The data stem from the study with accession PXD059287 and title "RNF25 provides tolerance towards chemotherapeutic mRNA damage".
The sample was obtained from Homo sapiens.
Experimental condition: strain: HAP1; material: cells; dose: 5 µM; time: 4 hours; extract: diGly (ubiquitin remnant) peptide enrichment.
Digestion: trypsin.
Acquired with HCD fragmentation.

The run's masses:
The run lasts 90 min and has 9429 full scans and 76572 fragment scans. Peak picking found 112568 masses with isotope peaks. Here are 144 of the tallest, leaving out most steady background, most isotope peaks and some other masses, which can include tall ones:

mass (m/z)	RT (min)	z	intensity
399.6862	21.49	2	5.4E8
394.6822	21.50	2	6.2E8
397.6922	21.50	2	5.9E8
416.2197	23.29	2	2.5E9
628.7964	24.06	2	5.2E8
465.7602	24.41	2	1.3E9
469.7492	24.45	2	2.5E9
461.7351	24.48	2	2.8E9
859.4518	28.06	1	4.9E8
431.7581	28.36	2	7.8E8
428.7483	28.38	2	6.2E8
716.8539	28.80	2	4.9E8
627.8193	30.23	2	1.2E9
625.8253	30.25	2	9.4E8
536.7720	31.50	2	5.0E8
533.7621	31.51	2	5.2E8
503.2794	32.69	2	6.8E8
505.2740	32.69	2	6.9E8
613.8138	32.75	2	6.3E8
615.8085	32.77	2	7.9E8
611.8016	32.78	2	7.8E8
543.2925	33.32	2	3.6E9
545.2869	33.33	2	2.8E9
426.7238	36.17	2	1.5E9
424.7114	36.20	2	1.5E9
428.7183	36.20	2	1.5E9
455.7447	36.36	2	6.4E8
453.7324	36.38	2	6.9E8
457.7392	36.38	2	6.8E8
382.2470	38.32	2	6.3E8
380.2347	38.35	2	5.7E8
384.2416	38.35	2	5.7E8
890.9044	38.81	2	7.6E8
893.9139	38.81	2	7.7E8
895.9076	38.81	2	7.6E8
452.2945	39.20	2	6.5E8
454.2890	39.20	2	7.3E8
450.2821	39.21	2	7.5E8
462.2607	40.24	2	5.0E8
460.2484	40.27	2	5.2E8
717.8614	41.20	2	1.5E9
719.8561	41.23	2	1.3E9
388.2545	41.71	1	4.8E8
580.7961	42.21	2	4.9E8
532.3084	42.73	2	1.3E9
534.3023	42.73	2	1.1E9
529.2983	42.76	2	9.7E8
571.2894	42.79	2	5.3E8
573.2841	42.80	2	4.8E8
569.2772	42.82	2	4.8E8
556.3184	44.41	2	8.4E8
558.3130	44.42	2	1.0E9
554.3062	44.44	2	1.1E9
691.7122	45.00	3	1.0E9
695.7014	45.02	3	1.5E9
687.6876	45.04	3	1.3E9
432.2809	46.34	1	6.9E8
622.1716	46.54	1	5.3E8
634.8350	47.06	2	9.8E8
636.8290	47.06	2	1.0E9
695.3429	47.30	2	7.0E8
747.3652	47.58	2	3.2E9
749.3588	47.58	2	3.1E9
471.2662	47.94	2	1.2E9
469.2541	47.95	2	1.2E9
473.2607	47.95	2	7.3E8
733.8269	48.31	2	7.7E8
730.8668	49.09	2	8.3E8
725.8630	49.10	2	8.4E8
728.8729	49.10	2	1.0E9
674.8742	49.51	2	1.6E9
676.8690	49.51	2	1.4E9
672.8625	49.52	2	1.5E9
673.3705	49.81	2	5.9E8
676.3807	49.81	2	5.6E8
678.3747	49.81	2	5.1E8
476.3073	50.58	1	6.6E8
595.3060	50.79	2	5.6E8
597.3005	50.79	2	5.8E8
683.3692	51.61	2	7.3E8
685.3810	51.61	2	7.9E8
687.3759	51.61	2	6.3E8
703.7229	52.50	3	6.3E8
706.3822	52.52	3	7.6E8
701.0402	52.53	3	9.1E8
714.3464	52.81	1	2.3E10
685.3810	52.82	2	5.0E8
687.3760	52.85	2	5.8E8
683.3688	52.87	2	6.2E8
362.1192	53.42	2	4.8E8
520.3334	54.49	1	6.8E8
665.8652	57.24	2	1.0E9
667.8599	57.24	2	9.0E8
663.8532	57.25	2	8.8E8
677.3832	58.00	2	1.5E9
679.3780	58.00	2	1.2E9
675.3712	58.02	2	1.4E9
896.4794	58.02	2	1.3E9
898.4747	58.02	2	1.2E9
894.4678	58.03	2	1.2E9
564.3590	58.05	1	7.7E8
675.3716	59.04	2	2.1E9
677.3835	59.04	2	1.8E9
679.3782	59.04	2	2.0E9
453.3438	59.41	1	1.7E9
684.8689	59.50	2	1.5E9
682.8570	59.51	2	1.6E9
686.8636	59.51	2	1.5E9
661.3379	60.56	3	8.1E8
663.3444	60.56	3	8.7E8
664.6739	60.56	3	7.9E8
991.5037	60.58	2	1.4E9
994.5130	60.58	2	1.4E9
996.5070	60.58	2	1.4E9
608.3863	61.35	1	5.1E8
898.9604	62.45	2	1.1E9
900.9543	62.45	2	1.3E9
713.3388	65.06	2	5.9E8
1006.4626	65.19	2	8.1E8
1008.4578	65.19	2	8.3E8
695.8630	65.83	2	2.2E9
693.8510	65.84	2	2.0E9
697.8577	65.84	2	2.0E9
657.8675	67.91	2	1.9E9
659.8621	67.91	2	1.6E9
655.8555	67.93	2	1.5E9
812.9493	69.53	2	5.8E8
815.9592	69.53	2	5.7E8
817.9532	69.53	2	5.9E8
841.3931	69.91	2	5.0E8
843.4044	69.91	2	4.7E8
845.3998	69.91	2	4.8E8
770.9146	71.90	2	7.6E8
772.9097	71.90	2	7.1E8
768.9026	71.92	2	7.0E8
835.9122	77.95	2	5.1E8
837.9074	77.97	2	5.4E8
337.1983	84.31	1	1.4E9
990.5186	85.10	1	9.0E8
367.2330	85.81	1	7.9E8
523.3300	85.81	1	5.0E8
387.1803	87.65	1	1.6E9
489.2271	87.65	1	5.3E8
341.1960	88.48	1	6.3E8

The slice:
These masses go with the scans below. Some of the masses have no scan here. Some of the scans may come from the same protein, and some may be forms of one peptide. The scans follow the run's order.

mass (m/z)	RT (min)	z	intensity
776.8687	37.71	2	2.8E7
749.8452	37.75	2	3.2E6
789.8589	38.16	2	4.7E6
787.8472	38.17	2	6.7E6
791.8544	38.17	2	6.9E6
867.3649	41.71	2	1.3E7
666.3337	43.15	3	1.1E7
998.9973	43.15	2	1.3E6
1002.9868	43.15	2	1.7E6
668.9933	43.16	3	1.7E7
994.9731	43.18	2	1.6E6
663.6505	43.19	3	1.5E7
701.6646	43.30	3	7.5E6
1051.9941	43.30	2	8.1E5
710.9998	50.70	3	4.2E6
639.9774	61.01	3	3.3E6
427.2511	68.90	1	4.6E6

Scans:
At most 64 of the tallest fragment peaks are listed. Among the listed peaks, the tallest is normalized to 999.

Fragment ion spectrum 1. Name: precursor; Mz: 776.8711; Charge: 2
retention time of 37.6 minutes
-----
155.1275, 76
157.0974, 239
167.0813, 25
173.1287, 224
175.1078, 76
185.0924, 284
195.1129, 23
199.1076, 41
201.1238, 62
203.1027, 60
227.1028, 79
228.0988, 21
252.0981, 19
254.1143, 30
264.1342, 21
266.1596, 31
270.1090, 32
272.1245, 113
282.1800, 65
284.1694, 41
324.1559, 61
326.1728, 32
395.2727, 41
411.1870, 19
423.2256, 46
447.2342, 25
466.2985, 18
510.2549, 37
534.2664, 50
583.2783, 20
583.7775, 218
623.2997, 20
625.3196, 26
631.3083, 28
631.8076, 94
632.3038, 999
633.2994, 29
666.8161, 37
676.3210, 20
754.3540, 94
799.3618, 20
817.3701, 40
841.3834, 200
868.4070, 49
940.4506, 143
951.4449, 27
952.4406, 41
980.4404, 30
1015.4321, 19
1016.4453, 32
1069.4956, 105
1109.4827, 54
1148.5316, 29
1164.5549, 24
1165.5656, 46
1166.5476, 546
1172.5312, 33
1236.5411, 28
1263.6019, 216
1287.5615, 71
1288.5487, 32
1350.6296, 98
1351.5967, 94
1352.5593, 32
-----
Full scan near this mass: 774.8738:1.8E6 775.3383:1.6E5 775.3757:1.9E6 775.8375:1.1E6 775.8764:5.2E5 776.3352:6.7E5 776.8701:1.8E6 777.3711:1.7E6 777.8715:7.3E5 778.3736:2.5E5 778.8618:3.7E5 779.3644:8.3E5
Annotation: 155.1275 -> y1 | 284.1694 -> y2 | 447.2342 -> y3 | 534.2664 -> y4 | 754.3540 -> y6 | 841.3834 -> y7 | 940.4506 -> y8 | 1069.4956 -> y9 | 1166.5476 -> y10 | 583.7775 -> y10++ | 1263.6019 -> y11 | 632.3038 -> y11++ | 1350.6296 -> y12 | 203.1027 -> b2 | 266.1596 -> y2-H2O | 1148.5316 -> y10-H2O | 623.2997 -> y11-H2O++ | 666.8161 -> y12-H2O++ | 185.0924 -> b2-H2O | 272.1245 -> b3-H2O | 175.1078 -> a2 | 195.1129 -> internal-PP | 199.1076 -> internal-PE-CO | 227.1028 -> internal-PE | 324.1559 -> internal-PPE | 326.1728 -> internal-PEV | 411.1870 -> internal-SPPE | 423.2256 -> internal-PPEV | 510.2549 -> internal-PPEVS
Assignment: TTSPPEVSGYSYEK[Label:13C(6)15N(2)] [confident, 99%]

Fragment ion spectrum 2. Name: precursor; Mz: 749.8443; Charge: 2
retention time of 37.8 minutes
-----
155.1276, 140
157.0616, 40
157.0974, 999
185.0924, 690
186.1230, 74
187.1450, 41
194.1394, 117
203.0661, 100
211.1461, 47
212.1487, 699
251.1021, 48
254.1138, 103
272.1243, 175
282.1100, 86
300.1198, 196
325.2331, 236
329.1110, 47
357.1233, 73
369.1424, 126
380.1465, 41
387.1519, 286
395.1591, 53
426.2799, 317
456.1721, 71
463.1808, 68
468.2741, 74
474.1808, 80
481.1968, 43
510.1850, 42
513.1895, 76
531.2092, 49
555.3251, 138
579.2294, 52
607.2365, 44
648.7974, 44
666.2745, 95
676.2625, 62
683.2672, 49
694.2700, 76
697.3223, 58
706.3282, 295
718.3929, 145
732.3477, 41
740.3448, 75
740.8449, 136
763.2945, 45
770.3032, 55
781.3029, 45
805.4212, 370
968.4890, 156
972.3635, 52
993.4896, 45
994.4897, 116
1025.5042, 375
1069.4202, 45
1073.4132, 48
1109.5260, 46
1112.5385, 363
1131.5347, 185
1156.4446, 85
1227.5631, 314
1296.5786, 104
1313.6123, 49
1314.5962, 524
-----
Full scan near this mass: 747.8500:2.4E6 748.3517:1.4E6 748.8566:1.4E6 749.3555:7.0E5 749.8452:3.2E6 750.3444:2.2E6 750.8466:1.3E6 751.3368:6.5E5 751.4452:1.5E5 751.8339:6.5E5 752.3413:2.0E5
Annotation: 155.1276 -> y1 | 212.1487 -> y2 | 325.2331 -> y3 | 426.2799 -> y4 | 555.3251 -> y5 | 718.3929 -> y6 | 805.4212 -> y7 | 968.4890 -> y8 | 1025.5042 -> y9 | 1112.5385 -> y10 | 1227.5631 -> y11 | 1314.5962 -> y12 | 706.3282 -> y13++ | 185.0924 -> b2 | 272.1243 -> b3 | 387.1519 -> b4 | 474.1808 -> b5 | 531.2092 -> b6 | 694.2700 -> b7 | 781.3029 -> b8 | 1073.4132 -> b10 | 194.1394 -> y2-H2O | 1296.5786 -> y12-H2O | 648.7974 -> y12-H2O++ | 697.3223 -> y13-H2O++ | 254.1138 -> b3-H2O | 369.1424 -> b4-H2O | 456.1721 -> b5-H2O | 513.1895 -> b6-H2O | 676.2625 -> b7-H2O | 763.2945 -> b8-H2O | 1156.4446 -> b11-H2O | 157.0974 -> a2 | 666.2745 -> a7 | 740.8449 -> prec-H2O++ | 203.0661 -> internal-SD | 251.1021 -> internal-YS | 282.1100 -> internal-PSD-H2O | 300.1198 -> internal-PSD | 380.1465 -> internal-SYE | 395.1591 -> internal-SGYS | 481.1968 -> internal-SYET | 607.2365 -> internal-PSDSGY
Assignment: SPSDSGYSYETIGK[Label:13C(6)15N(2)] [confident, 99%]

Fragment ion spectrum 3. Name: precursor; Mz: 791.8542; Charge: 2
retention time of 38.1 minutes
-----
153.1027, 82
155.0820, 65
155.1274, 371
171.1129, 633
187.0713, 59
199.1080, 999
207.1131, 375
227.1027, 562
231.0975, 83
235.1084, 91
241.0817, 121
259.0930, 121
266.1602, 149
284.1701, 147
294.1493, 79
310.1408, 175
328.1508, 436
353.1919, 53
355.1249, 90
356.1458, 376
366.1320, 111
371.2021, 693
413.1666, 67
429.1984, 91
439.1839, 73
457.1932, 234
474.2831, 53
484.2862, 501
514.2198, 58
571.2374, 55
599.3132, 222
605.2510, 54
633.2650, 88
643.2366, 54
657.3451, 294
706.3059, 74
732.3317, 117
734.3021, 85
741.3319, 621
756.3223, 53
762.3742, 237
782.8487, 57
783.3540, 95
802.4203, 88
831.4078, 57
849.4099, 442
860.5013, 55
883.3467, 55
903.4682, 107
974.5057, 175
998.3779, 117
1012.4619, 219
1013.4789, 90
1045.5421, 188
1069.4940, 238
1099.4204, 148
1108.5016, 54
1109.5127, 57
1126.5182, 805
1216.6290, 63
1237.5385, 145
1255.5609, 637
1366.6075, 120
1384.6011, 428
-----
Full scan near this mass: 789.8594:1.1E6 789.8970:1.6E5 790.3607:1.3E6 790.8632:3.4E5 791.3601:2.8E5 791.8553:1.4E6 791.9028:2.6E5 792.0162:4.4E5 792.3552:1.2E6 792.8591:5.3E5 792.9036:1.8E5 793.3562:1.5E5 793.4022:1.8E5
Annotation: 155.1274 -> y1 | 284.1701 -> y2 | 371.2021 -> y3 | 484.2862 -> y4 | 599.3132 -> y5 | 762.3742 -> y6 | 849.4099 -> y7 | 1069.4940 -> y9 | 1126.5182 -> y10 | 1255.5609 -> y11 | 1384.6011 -> y12 | 741.3319 -> y13++ | 199.1080 -> b2 | 328.1508 -> b3 | 457.1932 -> b4 | 514.2198 -> b5 | 571.2374 -> b6 | 734.3021 -> b7 | 1099.4204 -> b10 | 266.1602 -> y2-H2O | 353.1919 -> y3-H2O | 1108.5016 -> y10-H2O | 1237.5385 -> y11-H2O | 732.3317 -> y13-H2O++ | 310.1408 -> b3-H2O | 439.1839 -> b4-H2O | 171.1129 -> a2 | 429.1984 -> a4 | 706.3059 -> a7 | 782.8487 -> prec-H2O++ | 187.0713 -> internal-EG | 227.1027 -> internal-PE | 231.0975 -> internal-EE-CO | 241.0817 -> internal-EE-H2O | 259.0930 -> internal-EE | 356.1458 -> internal-PEE | 366.1320 -> internal-SYD | 413.1666 -> internal-PEEG | 783.3540 -> prec-H2O++ isotope | 1109.5127 -> y10-H2O isotope
Assignment: TPEEGGYSYDISEK[Label:13C(6)15N(2)] [confident, 99%]

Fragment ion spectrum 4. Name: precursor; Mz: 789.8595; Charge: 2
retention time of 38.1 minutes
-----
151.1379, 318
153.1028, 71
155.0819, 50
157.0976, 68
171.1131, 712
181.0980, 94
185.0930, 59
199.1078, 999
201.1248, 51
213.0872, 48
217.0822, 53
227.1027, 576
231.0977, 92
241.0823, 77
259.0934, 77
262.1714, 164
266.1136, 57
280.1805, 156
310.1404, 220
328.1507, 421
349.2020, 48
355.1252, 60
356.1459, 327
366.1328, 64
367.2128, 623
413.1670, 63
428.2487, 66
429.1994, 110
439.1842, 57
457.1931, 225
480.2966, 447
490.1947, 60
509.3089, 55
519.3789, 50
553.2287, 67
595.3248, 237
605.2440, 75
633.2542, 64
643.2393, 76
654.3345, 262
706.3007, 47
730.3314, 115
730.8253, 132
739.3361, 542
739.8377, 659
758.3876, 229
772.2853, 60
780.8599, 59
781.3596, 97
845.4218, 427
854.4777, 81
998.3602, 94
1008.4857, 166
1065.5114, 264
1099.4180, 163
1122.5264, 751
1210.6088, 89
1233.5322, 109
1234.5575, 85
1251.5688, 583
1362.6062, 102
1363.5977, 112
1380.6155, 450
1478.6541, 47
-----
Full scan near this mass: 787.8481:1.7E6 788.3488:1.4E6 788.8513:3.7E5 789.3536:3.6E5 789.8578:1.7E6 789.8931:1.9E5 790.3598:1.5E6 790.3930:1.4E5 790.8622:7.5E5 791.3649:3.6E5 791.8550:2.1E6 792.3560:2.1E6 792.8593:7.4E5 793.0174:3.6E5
Against scan 3, this peptide measures about 3.99 Da lighter. Shared peaks include that scan's b2, b3, b4 and b10. Shifted by that mass: scan 3's y1 to 151.1379, y2 to 280.1805, y3 to 367.2128, y4 to 480.2966, y5 to 595.3248.
Annotation: 151.1379 -> y1 | 280.1805 -> y2 | 367.2128 -> y3 | 480.2966 -> y4 | 595.3248 -> y5 | 758.3876 -> y6 | 845.4218 -> y7 | 1008.4857 -> y8 | 1065.5114 -> y9 | 1122.5264 -> y10 | 1251.5688 -> y11 | 1380.6155 -> y12 | 739.3361 -> y13++ | 199.1078 -> b2 | 328.1507 -> b3 | 457.1931 -> b4 | 1099.4180 -> b10 | 262.1714 -> y2-H2O | 349.2020 -> y3-H2O | 1362.6062 -> y12-H2O | 730.3314 -> y13-H2O++ | 730.8253 -> y13-NH3++ | 181.0980 -> b2-H2O | 310.1404 -> b3-H2O | 439.1842 -> b4-H2O | 553.2287 -> b6-H2O | 171.1131 -> a2 | 429.1994 -> a4 | 780.8599 -> prec-H2O++ | 201.1248 -> internal-IS | 217.0822 -> internal-SE | 227.1027 -> internal-PE | 231.0977 -> internal-EE-CO | 241.0823 -> internal-EE-H2O | 259.0934 -> internal-EE | 356.1459 -> internal-PEE | 366.1328 -> internal-SYD | 413.1670 -> internal-PEEG | 633.2542 -> internal-PEEGGY | 739.8377 -> y13++ isotope | 781.3596 -> prec-H2O++ isotope | 1363.5977 -> y12-H2O isotope
Assignment: TPEEGGYSYDISEK[Label:2H(4)] [confident, 99%]

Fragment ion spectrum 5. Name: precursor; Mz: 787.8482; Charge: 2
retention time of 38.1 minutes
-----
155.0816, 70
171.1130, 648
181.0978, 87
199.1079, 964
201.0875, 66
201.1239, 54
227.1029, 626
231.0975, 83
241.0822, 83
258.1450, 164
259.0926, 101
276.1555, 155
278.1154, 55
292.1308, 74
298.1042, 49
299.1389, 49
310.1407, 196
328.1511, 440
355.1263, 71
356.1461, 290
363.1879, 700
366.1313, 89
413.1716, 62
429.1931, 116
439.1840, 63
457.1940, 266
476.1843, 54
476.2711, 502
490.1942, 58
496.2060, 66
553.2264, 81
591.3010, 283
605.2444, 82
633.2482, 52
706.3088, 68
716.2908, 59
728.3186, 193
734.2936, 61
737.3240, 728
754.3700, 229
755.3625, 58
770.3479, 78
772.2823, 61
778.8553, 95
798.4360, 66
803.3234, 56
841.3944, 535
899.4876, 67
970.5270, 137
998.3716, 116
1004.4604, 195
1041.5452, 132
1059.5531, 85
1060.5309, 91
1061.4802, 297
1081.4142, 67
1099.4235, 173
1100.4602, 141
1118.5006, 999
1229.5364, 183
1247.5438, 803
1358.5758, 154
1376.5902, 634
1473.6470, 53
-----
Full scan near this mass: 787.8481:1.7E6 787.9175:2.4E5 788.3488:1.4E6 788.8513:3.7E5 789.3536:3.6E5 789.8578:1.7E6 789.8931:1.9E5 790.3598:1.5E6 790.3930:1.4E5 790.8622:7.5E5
Against scan 4, this peptide measures about 4.02 Da lighter. Recurring here: that scan's b2, b3, b4 and b10. Shifted by that mass: scan 4's y2 to 276.1555, y3 to 363.1879, y4 to 476.2711, y5 to 591.3010, y6 to 754.3700.
Annotation: 276.1555 -> y2 | 363.1879 -> y3 | 476.2711 -> y4 | 591.3010 -> y5 | 754.3700 -> y6 | 841.3944 -> y7 | 1004.4604 -> y8 | 1061.4802 -> y9 | 1118.5006 -> y10 | 1247.5438 -> y11 | 1376.5902 -> y12 | 1473.6470 -> y13 | 737.3240 -> y13++ | 199.1079 -> b2 | 328.1511 -> b3 | 457.1940 -> b4 | 734.2936 -> b7 | 1099.4235 -> b10 | 258.1450 -> y2-H2O | 1229.5364 -> y11-H2O | 1358.5758 -> y12-H2O | 728.3186 -> y13-H2O++ | 181.0978 -> b2-H2O | 310.1407 -> b3-H2O | 439.1840 -> b4-H2O | 496.2060 -> b5-H2O | 553.2264 -> b6-H2O | 716.2908 -> b7-H2O | 803.3234 -> b8-H2O | 1081.4142 -> b10-H2O | 171.1130 -> a2 | 706.3088 -> a7 | 201.1239 -> internal-IS | 227.1029 -> internal-PE | 231.0975 -> internal-EE-CO | 241.0822 -> internal-EE-H2O | 259.0926 -> internal-EE | 278.1154 -> internal-GGY | 356.1461 -> internal-PEE | 366.1313 -> internal-SYD | 633.2482 -> internal-PEEGGY
Assignment: TPEEGGYSYDISEK [confident, 99%]

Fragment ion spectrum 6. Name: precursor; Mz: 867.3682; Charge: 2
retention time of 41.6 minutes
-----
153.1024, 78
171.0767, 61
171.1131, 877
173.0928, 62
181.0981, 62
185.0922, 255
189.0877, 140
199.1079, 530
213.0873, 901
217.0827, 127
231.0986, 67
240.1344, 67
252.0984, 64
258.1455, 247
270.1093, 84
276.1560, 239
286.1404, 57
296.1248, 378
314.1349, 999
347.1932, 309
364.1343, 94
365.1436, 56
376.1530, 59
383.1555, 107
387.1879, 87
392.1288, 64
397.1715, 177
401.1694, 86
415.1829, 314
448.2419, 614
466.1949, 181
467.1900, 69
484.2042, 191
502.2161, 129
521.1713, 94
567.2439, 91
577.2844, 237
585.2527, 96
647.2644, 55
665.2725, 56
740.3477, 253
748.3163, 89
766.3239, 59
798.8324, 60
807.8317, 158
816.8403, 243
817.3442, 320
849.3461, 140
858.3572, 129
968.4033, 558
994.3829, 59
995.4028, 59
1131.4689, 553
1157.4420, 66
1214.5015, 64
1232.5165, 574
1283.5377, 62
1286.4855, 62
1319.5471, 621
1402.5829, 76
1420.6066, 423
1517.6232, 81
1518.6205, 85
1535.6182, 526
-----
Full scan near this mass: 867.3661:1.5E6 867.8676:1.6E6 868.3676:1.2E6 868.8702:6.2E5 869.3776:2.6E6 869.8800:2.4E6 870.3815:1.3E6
Annotation: 276.1560 -> y2 | 347.1932 -> y3 | 448.2419 -> y4 | 577.2844 -> y5 | 740.3477 -> y6 | 968.4033 -> y7 | 1131.4689 -> y8 | 1232.5165 -> y9 | 1319.5471 -> y10 | 1420.6066 -> y11 | 1535.6182 -> y12 | 816.8403 -> y13++ | 199.1079 -> b2 | 314.1349 -> b3 | 415.1829 -> b4 | 502.2161 -> b5 | 766.3239 -> b7 | 994.3829 -> b8 | 1157.4420 -> b9 | 1286.4855 -> b10 | 258.1455 -> y2-H2O | 1214.5015 -> y9-H2O | 1402.5829 -> y11-H2O | 1517.6232 -> y12-H2O | 807.8317 -> y13-H2O++ | 181.0981 -> b2-H2O | 296.1248 -> b3-H2O | 397.1715 -> b4-H2O | 484.2042 -> b5-H2O | 585.2527 -> b6-H2O | 748.3163 -> b7-H2O | 171.1131 -> a2 | 286.1404 -> a3 | 387.1879 -> a4 | 858.3572 -> prec-H2O++ | 171.0767 -> internal-TS-H2O | 173.0928 -> internal-TA | 185.0922 -> internal-PD-CO | 189.0877 -> internal-TS | 213.0873 -> internal-PD | 217.0827 -> internal-DT | 231.0986 -> internal-ET | 364.1343 -> internal-YC[+125.0477]-CO | 392.1288 -> internal-YC[+125.0477] | 401.1694 -> internal-PDTS | 521.1713 -> internal-C[+125.0477]YE | 817.3442 -> y13++ isotope | 1518.6205 -> y12-H2O isotope
Assignment: TPDTSTYC[+125.0477]YETAEK [probable, 90%]

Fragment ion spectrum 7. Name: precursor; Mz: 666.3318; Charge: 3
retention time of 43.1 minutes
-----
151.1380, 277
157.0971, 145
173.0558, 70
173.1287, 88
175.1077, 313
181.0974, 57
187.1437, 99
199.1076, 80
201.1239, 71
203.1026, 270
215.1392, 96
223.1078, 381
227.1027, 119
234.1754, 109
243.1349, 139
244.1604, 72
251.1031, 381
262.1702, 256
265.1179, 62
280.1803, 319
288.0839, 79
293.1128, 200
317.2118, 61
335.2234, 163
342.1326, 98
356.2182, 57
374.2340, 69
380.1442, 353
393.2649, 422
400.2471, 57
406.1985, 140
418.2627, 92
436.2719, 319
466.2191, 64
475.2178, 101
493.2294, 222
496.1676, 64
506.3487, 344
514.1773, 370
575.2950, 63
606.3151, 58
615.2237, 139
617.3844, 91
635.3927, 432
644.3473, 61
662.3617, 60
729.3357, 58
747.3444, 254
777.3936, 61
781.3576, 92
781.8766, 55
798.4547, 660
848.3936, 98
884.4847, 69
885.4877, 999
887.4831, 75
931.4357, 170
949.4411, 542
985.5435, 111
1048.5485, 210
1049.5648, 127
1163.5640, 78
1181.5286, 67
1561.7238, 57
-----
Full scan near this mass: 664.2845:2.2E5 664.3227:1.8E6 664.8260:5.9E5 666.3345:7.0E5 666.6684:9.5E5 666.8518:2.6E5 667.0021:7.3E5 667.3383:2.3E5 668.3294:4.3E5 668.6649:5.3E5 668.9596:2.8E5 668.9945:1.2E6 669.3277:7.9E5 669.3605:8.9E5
Annotation: 151.1380 -> y1 | 280.1803 -> y2 | 393.2649 -> y3 | 506.3487 -> y4 | 635.3927 -> y5 | 798.4547 -> y6 | 885.4877 -> y7 | 1048.5485 -> y8 | 1561.7238 -> y13 | 781.3576 -> y13++ | 203.1026 -> b2 | 335.2234 -> b3 | 436.2719 -> b4 | 662.3617 -> b6 | 777.3936 -> b7 | 949.4411 -> b9 | 262.1702 -> y2-H2O | 617.3844 -> y5-H2O | 317.2118 -> b3-H2O | 418.2627 -> b4-H2O | 931.4357 -> b9-H2O | 466.2191 -> b9-H2O++ | 1181.5286 -> b11-H2O | 175.1077 -> a2 | 173.0558 -> internal-DG | 181.0974 -> internal-TP-H2O | 199.1076 -> internal-TP | 215.1392 -> internal-EI-CO | 223.1078 -> internal-YS-CO | 227.1027 -> internal-PE | 234.1754 -> internal-TK[Label:2H(4)] | 243.1349 -> internal-EI | 251.1031 -> internal-YS | 265.1179 -> internal-YE-CO | 288.0839 -> internal-DGD | 293.1128 -> internal-YE | 342.1326 -> internal-PED | 356.2182 -> internal-EII | 380.1442 -> internal-SYE | 406.1985 -> internal-YEI | 493.2294 -> internal-SYEI | 514.1773 -> internal-PEDGD
Assignment: TTK[Label:2H(4)]TPEDGDYSYEIIEK[Label:2H(4)] [confident, 99%]

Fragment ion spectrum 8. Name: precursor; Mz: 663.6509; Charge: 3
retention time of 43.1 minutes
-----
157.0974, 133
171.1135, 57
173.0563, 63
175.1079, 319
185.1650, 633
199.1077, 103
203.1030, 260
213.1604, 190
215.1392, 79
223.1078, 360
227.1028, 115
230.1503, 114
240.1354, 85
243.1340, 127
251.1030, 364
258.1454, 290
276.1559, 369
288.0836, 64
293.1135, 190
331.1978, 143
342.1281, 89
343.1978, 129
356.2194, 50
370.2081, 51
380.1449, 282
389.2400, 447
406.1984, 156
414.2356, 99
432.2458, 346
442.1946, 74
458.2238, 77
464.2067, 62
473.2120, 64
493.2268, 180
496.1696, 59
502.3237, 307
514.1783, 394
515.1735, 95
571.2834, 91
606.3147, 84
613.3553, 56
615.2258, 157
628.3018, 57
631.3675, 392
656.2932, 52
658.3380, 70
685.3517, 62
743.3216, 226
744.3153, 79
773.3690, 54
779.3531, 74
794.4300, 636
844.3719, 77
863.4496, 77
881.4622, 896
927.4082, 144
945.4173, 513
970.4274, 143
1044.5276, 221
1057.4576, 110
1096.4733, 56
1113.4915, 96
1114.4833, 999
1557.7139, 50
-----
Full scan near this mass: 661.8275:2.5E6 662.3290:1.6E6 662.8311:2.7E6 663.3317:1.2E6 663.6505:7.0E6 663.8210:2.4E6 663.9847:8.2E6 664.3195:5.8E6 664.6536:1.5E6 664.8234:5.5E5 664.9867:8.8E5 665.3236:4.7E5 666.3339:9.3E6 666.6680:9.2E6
Annotation: 276.1559 -> y2 | 389.2400 -> y3 | 502.3237 -> y4 | 631.3675 -> y5 | 794.4300 -> y6 | 881.4622 -> y7 | 1044.5276 -> y8 | 779.3531 -> y13++ | 203.1030 -> b2 | 331.1978 -> b3 | 432.2458 -> b4 | 658.3380 -> b6 | 773.3690 -> b7 | 945.4173 -> b9 | 473.2120 -> b9++ | 744.3153 -> b13++ | 258.1454 -> y2-H2O | 613.3553 -> y5-H2O | 863.4496 -> y7-H2O | 157.0974 -> b3-H2O++ | 414.2356 -> b4-H2O | 927.4082 -> b9-H2O | 464.2067 -> b9-H2O++ | 175.1079 -> a2 | 171.1135 -> internal-TP-CO | 173.0563 -> internal-DG | 199.1077 -> internal-TP | 215.1392 -> internal-EI-CO | 223.1078 -> internal-YS-CO | 227.1028 -> internal-PE | 230.1503 -> internal-TK | 243.1340 -> internal-EI | 251.1030 -> internal-YS | 288.0836 -> internal-DGD | 293.1135 -> internal-YE | 342.1281 -> internal-PED | 356.2194 -> internal-EII | 380.1449 -> internal-SYE | 406.1984 -> internal-YEI | 493.2268 -> internal-SYEI | 514.1783 -> internal-PEDGD
Assignment: TTKTPEDGDYSYEIIEK [confident, 99%]

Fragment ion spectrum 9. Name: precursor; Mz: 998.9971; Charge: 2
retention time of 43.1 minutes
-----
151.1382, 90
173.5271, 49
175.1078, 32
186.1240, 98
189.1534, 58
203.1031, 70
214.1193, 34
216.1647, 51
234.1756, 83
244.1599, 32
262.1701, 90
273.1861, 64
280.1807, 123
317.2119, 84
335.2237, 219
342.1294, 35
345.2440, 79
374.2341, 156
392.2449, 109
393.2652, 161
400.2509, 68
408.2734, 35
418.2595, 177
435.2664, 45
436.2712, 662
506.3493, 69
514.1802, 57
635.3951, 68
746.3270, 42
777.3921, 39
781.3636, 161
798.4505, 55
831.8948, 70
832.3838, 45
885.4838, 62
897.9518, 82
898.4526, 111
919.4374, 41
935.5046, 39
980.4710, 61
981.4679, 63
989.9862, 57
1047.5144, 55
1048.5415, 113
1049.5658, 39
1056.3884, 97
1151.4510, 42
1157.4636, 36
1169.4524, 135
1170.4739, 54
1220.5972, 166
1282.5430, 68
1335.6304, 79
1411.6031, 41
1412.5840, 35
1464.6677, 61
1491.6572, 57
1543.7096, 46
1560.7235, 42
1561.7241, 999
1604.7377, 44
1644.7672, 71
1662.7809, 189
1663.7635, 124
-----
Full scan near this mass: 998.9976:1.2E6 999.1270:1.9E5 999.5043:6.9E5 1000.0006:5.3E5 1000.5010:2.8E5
Same neutral mass as scan 7, at another charge and at about the same time. Shared peaks include scan 7's y3, y4, y5, y6, y7, y8, y13 and y13++.
Annotation: 151.1382 -> y1 | 280.1807 -> y2 | 393.2652 -> y3 | 506.3493 -> y4 | 635.3951 -> y5 | 798.4505 -> y6 | 885.4838 -> y7 | 1048.5415 -> y8 | 1220.5972 -> y10 | 1335.6304 -> y11 | 1464.6677 -> y12 | 1561.7241 -> y13 | 781.3636 -> y13++ | 1662.7809 -> y14 | 831.8948 -> y14++ | 897.9518 -> y15++ | 203.1031 -> b2 | 335.2237 -> b3 | 436.2712 -> b4 | 777.3921 -> b7 | 1491.6572 -> b13 | 746.3270 -> b13++ | 1604.7377 -> b14 | 262.1701 -> y2-H2O | 1543.7096 -> y13-H2O | 1644.7672 -> y14-H2O | 317.2119 -> b3-H2O | 418.2595 -> b4-H2O | 175.1078 -> a2 | 408.2734 -> a4 | 989.9862 -> prec-H2O++ | 216.1647 -> internal-TK[Label:2H(4)]-H2O | 234.1756 -> internal-TK[Label:2H(4)] | 342.1294 -> internal-PED | 514.1802 -> internal-PEDGD | 898.4526 -> y15++ isotope
Assignment: TTK[Label:2H(4)]TPEDGDYSYEIIEK[Label:2H(4)] [confident, 99%]

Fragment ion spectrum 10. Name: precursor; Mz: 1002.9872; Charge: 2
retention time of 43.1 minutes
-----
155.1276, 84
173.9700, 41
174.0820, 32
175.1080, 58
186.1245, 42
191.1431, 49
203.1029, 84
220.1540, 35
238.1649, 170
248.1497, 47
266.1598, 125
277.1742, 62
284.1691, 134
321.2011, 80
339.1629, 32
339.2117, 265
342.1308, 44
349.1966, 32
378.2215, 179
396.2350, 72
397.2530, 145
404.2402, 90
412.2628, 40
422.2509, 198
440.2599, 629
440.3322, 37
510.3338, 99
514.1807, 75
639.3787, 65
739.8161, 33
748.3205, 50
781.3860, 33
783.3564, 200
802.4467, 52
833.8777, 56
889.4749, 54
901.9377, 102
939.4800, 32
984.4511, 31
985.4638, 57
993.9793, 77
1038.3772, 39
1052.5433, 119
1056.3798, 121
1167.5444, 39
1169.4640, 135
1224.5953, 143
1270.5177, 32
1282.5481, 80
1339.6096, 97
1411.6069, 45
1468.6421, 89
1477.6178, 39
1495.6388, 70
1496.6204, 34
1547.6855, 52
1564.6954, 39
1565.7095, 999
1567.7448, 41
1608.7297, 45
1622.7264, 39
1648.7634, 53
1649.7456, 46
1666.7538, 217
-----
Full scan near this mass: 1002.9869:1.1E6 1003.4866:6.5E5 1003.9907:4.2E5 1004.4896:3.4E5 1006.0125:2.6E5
Annotation: 155.1276 -> y1 | 284.1691 -> y2 | 397.2530 -> y3 | 510.3338 -> y4 | 639.3787 -> y5 | 802.4467 -> y6 | 889.4749 -> y7 | 1052.5433 -> y8 | 1167.5444 -> y9 | 1224.5953 -> y10 | 1339.6096 -> y11 | 1468.6421 -> y12 | 1565.7095 -> y13 | 783.3564 -> y13++ | 1666.7538 -> y14 | 833.8777 -> y14++ | 901.9377 -> y15++ | 203.1029 -> b2 | 339.2117 -> b3 | 440.2599 -> b4 | 781.3860 -> b7 | 1495.6388 -> b13 | 748.3205 -> b13++ | 1608.7297 -> b14 | 266.1598 -> y2-H2O | 1547.6855 -> y13-H2O | 1648.7634 -> y14-H2O | 1649.7456 -> y14-NH3 | 321.2011 -> b3-H2O | 422.2509 -> b4-H2O | 1477.6178 -> b13-H2O | 739.8161 -> b13-NH3++ | 175.1080 -> a2 | 412.2628 -> a4 | 993.9793 -> prec-H2O++ | 220.1540 -> internal-TK[Label:13C(6)15N(2)]-H2O | 238.1649 -> internal-TK[Label:13C(6)15N(2)] | 342.1308 -> internal-PED | 514.1807 -> internal-PEDGD
Assignment: TTK[Label:13C(6)15N(2)]TPEDGDYSYEIIEK[Label:13C(6)15N(2)] [confident, 99%]

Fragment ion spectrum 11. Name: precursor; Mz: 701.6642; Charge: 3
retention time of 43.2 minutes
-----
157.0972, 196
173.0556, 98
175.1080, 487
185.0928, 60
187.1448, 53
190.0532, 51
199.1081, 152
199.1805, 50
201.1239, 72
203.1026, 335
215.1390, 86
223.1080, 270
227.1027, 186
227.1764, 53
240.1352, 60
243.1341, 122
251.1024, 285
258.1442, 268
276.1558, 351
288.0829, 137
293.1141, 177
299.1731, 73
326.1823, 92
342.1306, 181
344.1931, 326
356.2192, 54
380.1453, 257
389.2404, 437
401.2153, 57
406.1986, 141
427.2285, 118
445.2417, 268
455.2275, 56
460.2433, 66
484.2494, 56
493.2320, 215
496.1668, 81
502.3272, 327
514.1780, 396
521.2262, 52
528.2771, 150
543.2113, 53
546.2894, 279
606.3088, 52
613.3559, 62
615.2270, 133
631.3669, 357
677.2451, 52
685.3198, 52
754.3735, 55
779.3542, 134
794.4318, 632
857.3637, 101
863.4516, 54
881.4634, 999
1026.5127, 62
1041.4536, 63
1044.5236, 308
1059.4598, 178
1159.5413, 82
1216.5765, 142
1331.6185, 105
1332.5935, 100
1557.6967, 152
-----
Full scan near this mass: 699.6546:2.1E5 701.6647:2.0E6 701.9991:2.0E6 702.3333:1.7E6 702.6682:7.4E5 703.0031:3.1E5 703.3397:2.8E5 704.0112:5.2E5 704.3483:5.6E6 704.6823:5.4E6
Relative to scan 8, the neutral mass is about 114.04 Da heavier. The peaks in common include scan 8's y2, y3, y4, y5, y6, y7, y8 and y13++. Moved by the same mass: that scan's b3 to 445.2417, b4 to 546.2894, b9 to 1059.4598.
Annotation: 276.1558 -> y2 | 389.2404 -> y3 | 502.3272 -> y4 | 631.3669 -> y5 | 794.4318 -> y6 | 881.4634 -> y7 | 1044.5236 -> y8 | 1216.5765 -> y10 | 1557.6967 -> y13 | 779.3542 -> y13++ | 203.1026 -> b2 | 445.2417 -> b3 | 546.2894 -> b4 | 1059.4598 -> b9 | 258.1442 -> y2-H2O | 613.3559 -> y5-H2O | 863.4516 -> y7-H2O | 1026.5127 -> y8-H2O | 185.0928 -> b2-H2O | 427.2285 -> b3-H2O | 528.2771 -> b4-H2O | 754.3735 -> b6-H2O | 1041.4536 -> b9-H2O | 521.2262 -> b9-H2O++ | 175.1080 -> a2 | 173.0556 -> internal-DG | 199.1081 -> internal-TP | 199.1805 -> internal-II-CO | 215.1390 -> internal-EI-CO | 223.1080 -> internal-YS-CO | 227.1027 -> internal-PE | 227.1764 -> internal-II | 243.1341 -> internal-EI | 251.1024 -> internal-YS | 288.0829 -> internal-DGD | 293.1141 -> internal-YE | 326.1823 -> internal-TK[GG]-H2O | 342.1306 -> internal-PED | 344.1931 -> internal-TK[GG] | 356.2192 -> internal-EII | 380.1453 -> internal-SYE | 406.1986 -> internal-YEI | 493.2320 -> internal-SYEI | 514.1780 -> internal-PEDGD | 543.2113 -> internal-YSYE | 677.2451 -> internal-PEDGDY
Assignment: TTK[GG]TPEDGDYSYEIIEK [confident, 99%]

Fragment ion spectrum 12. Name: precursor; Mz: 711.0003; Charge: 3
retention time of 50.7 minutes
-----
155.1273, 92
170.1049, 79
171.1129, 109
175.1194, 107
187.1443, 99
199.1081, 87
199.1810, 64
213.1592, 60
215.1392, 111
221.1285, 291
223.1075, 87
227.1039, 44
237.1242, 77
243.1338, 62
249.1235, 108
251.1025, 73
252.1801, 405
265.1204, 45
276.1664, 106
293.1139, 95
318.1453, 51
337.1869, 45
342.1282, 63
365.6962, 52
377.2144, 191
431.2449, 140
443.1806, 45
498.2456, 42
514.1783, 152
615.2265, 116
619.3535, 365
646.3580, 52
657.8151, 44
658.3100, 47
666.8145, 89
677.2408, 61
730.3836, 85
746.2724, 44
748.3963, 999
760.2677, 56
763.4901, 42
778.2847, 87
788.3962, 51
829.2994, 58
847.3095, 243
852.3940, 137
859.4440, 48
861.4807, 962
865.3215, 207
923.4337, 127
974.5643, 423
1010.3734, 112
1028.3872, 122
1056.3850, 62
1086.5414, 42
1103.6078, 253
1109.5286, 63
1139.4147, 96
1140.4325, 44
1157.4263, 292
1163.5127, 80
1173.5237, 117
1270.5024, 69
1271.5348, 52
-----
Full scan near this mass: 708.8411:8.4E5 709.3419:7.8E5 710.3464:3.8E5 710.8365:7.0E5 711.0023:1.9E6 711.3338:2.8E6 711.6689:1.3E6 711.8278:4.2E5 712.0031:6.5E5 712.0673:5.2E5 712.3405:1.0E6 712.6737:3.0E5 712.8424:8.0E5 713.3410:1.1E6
Annotation: 175.1194 -> y1 | 276.1664 -> y2 | 377.2144 -> y3 | 619.3535 -> y4 | 748.3963 -> y5 | 861.4807 -> y6 | 431.2449 -> y6++ | 974.5643 -> y7 | 1103.6078 -> y8 | 199.1081 -> b2 | 443.1806 -> b4 | 615.2265 -> b6 | 778.2847 -> b7 | 865.3215 -> b8 | 1028.3872 -> b9 | 1157.4263 -> b10 | 1270.5024 -> b11 | 730.3836 -> y5-H2O | 365.6962 -> y5-H2O++ | 847.3095 -> b8-H2O | 1010.3734 -> b9-H2O | 1139.4147 -> b10-H2O | 171.1129 -> a2 | 215.1392 -> internal-EI-CO | 223.1075 -> internal-YS-CO | 227.1039 -> internal-PE | 243.1338 -> internal-EI | 251.1025 -> internal-YS | 265.1204 -> internal-YE-CO | 293.1139 -> internal-YE | 342.1282 -> internal-PED | 514.1783 -> internal-PEDGD | 677.2408 -> internal-PEDGDY
Assignment: TPEDGDYSYEIIEK[GG]TTR [confident, 99%]

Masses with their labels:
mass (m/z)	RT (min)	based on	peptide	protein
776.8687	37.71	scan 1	TTSPPEVSGYSYEK[Label:13C(6)15N(2)]	MAP1B
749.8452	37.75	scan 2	SPSDSGYSYETIGK[Label:13C(6)15N(2)]	MAP1B
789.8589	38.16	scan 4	TPEEGGYSYDISEK[Label:2H(4)]	MAP1B
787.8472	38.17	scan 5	TPEEGGYSYDISEK	MAP1B
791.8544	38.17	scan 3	TPEEGGYSYDISEK[Label:13C(6)15N(2)]	MAP1B
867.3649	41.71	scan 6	TPDTSTYC[+125.0477]YETAEK	MAP1B
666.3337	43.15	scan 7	TTK[Label:2H(4)]TPEDGDYSYEIIEK[Label:2H(4)]	MAP1B
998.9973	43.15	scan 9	TTK[Label:2H(4)]TPEDGDYSYEIIEK[Label:2H(4)]	MAP1B
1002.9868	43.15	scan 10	TTK[Label:13C(6)15N(2)]TPEDGDYSYEIIEK[Label:13C(6)15N(2)]	MAP1B
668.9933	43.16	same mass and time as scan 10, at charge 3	TTK[Label:13C(6)15N(2)]TPEDGDYSYEIIEK[Label:13C(6)15N(2)]	MAP1B
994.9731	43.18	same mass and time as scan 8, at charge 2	TTKTPEDGDYSYEIIEK	MAP1B
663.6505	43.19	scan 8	TTKTPEDGDYSYEIIEK	MAP1B
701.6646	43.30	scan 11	TTK[GG]TPEDGDYSYEIIEK	MAP1B
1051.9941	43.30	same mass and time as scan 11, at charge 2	TTK[GG]TPEDGDYSYEIIEK	MAP1B
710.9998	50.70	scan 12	TPEDGDYSYEIIEK[GG]TTR	MAP1B
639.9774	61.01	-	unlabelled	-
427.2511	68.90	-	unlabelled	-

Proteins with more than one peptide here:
- Scans 1, 2, 3, 4, 5, 6, 7, 8, 9, 10, 11 and 12: 6 peptides of Microtubule-associated protein 1B (MAP1B, P46821). These scans cover residues 1915-1976 and 2034-2047 of its 2468 residues.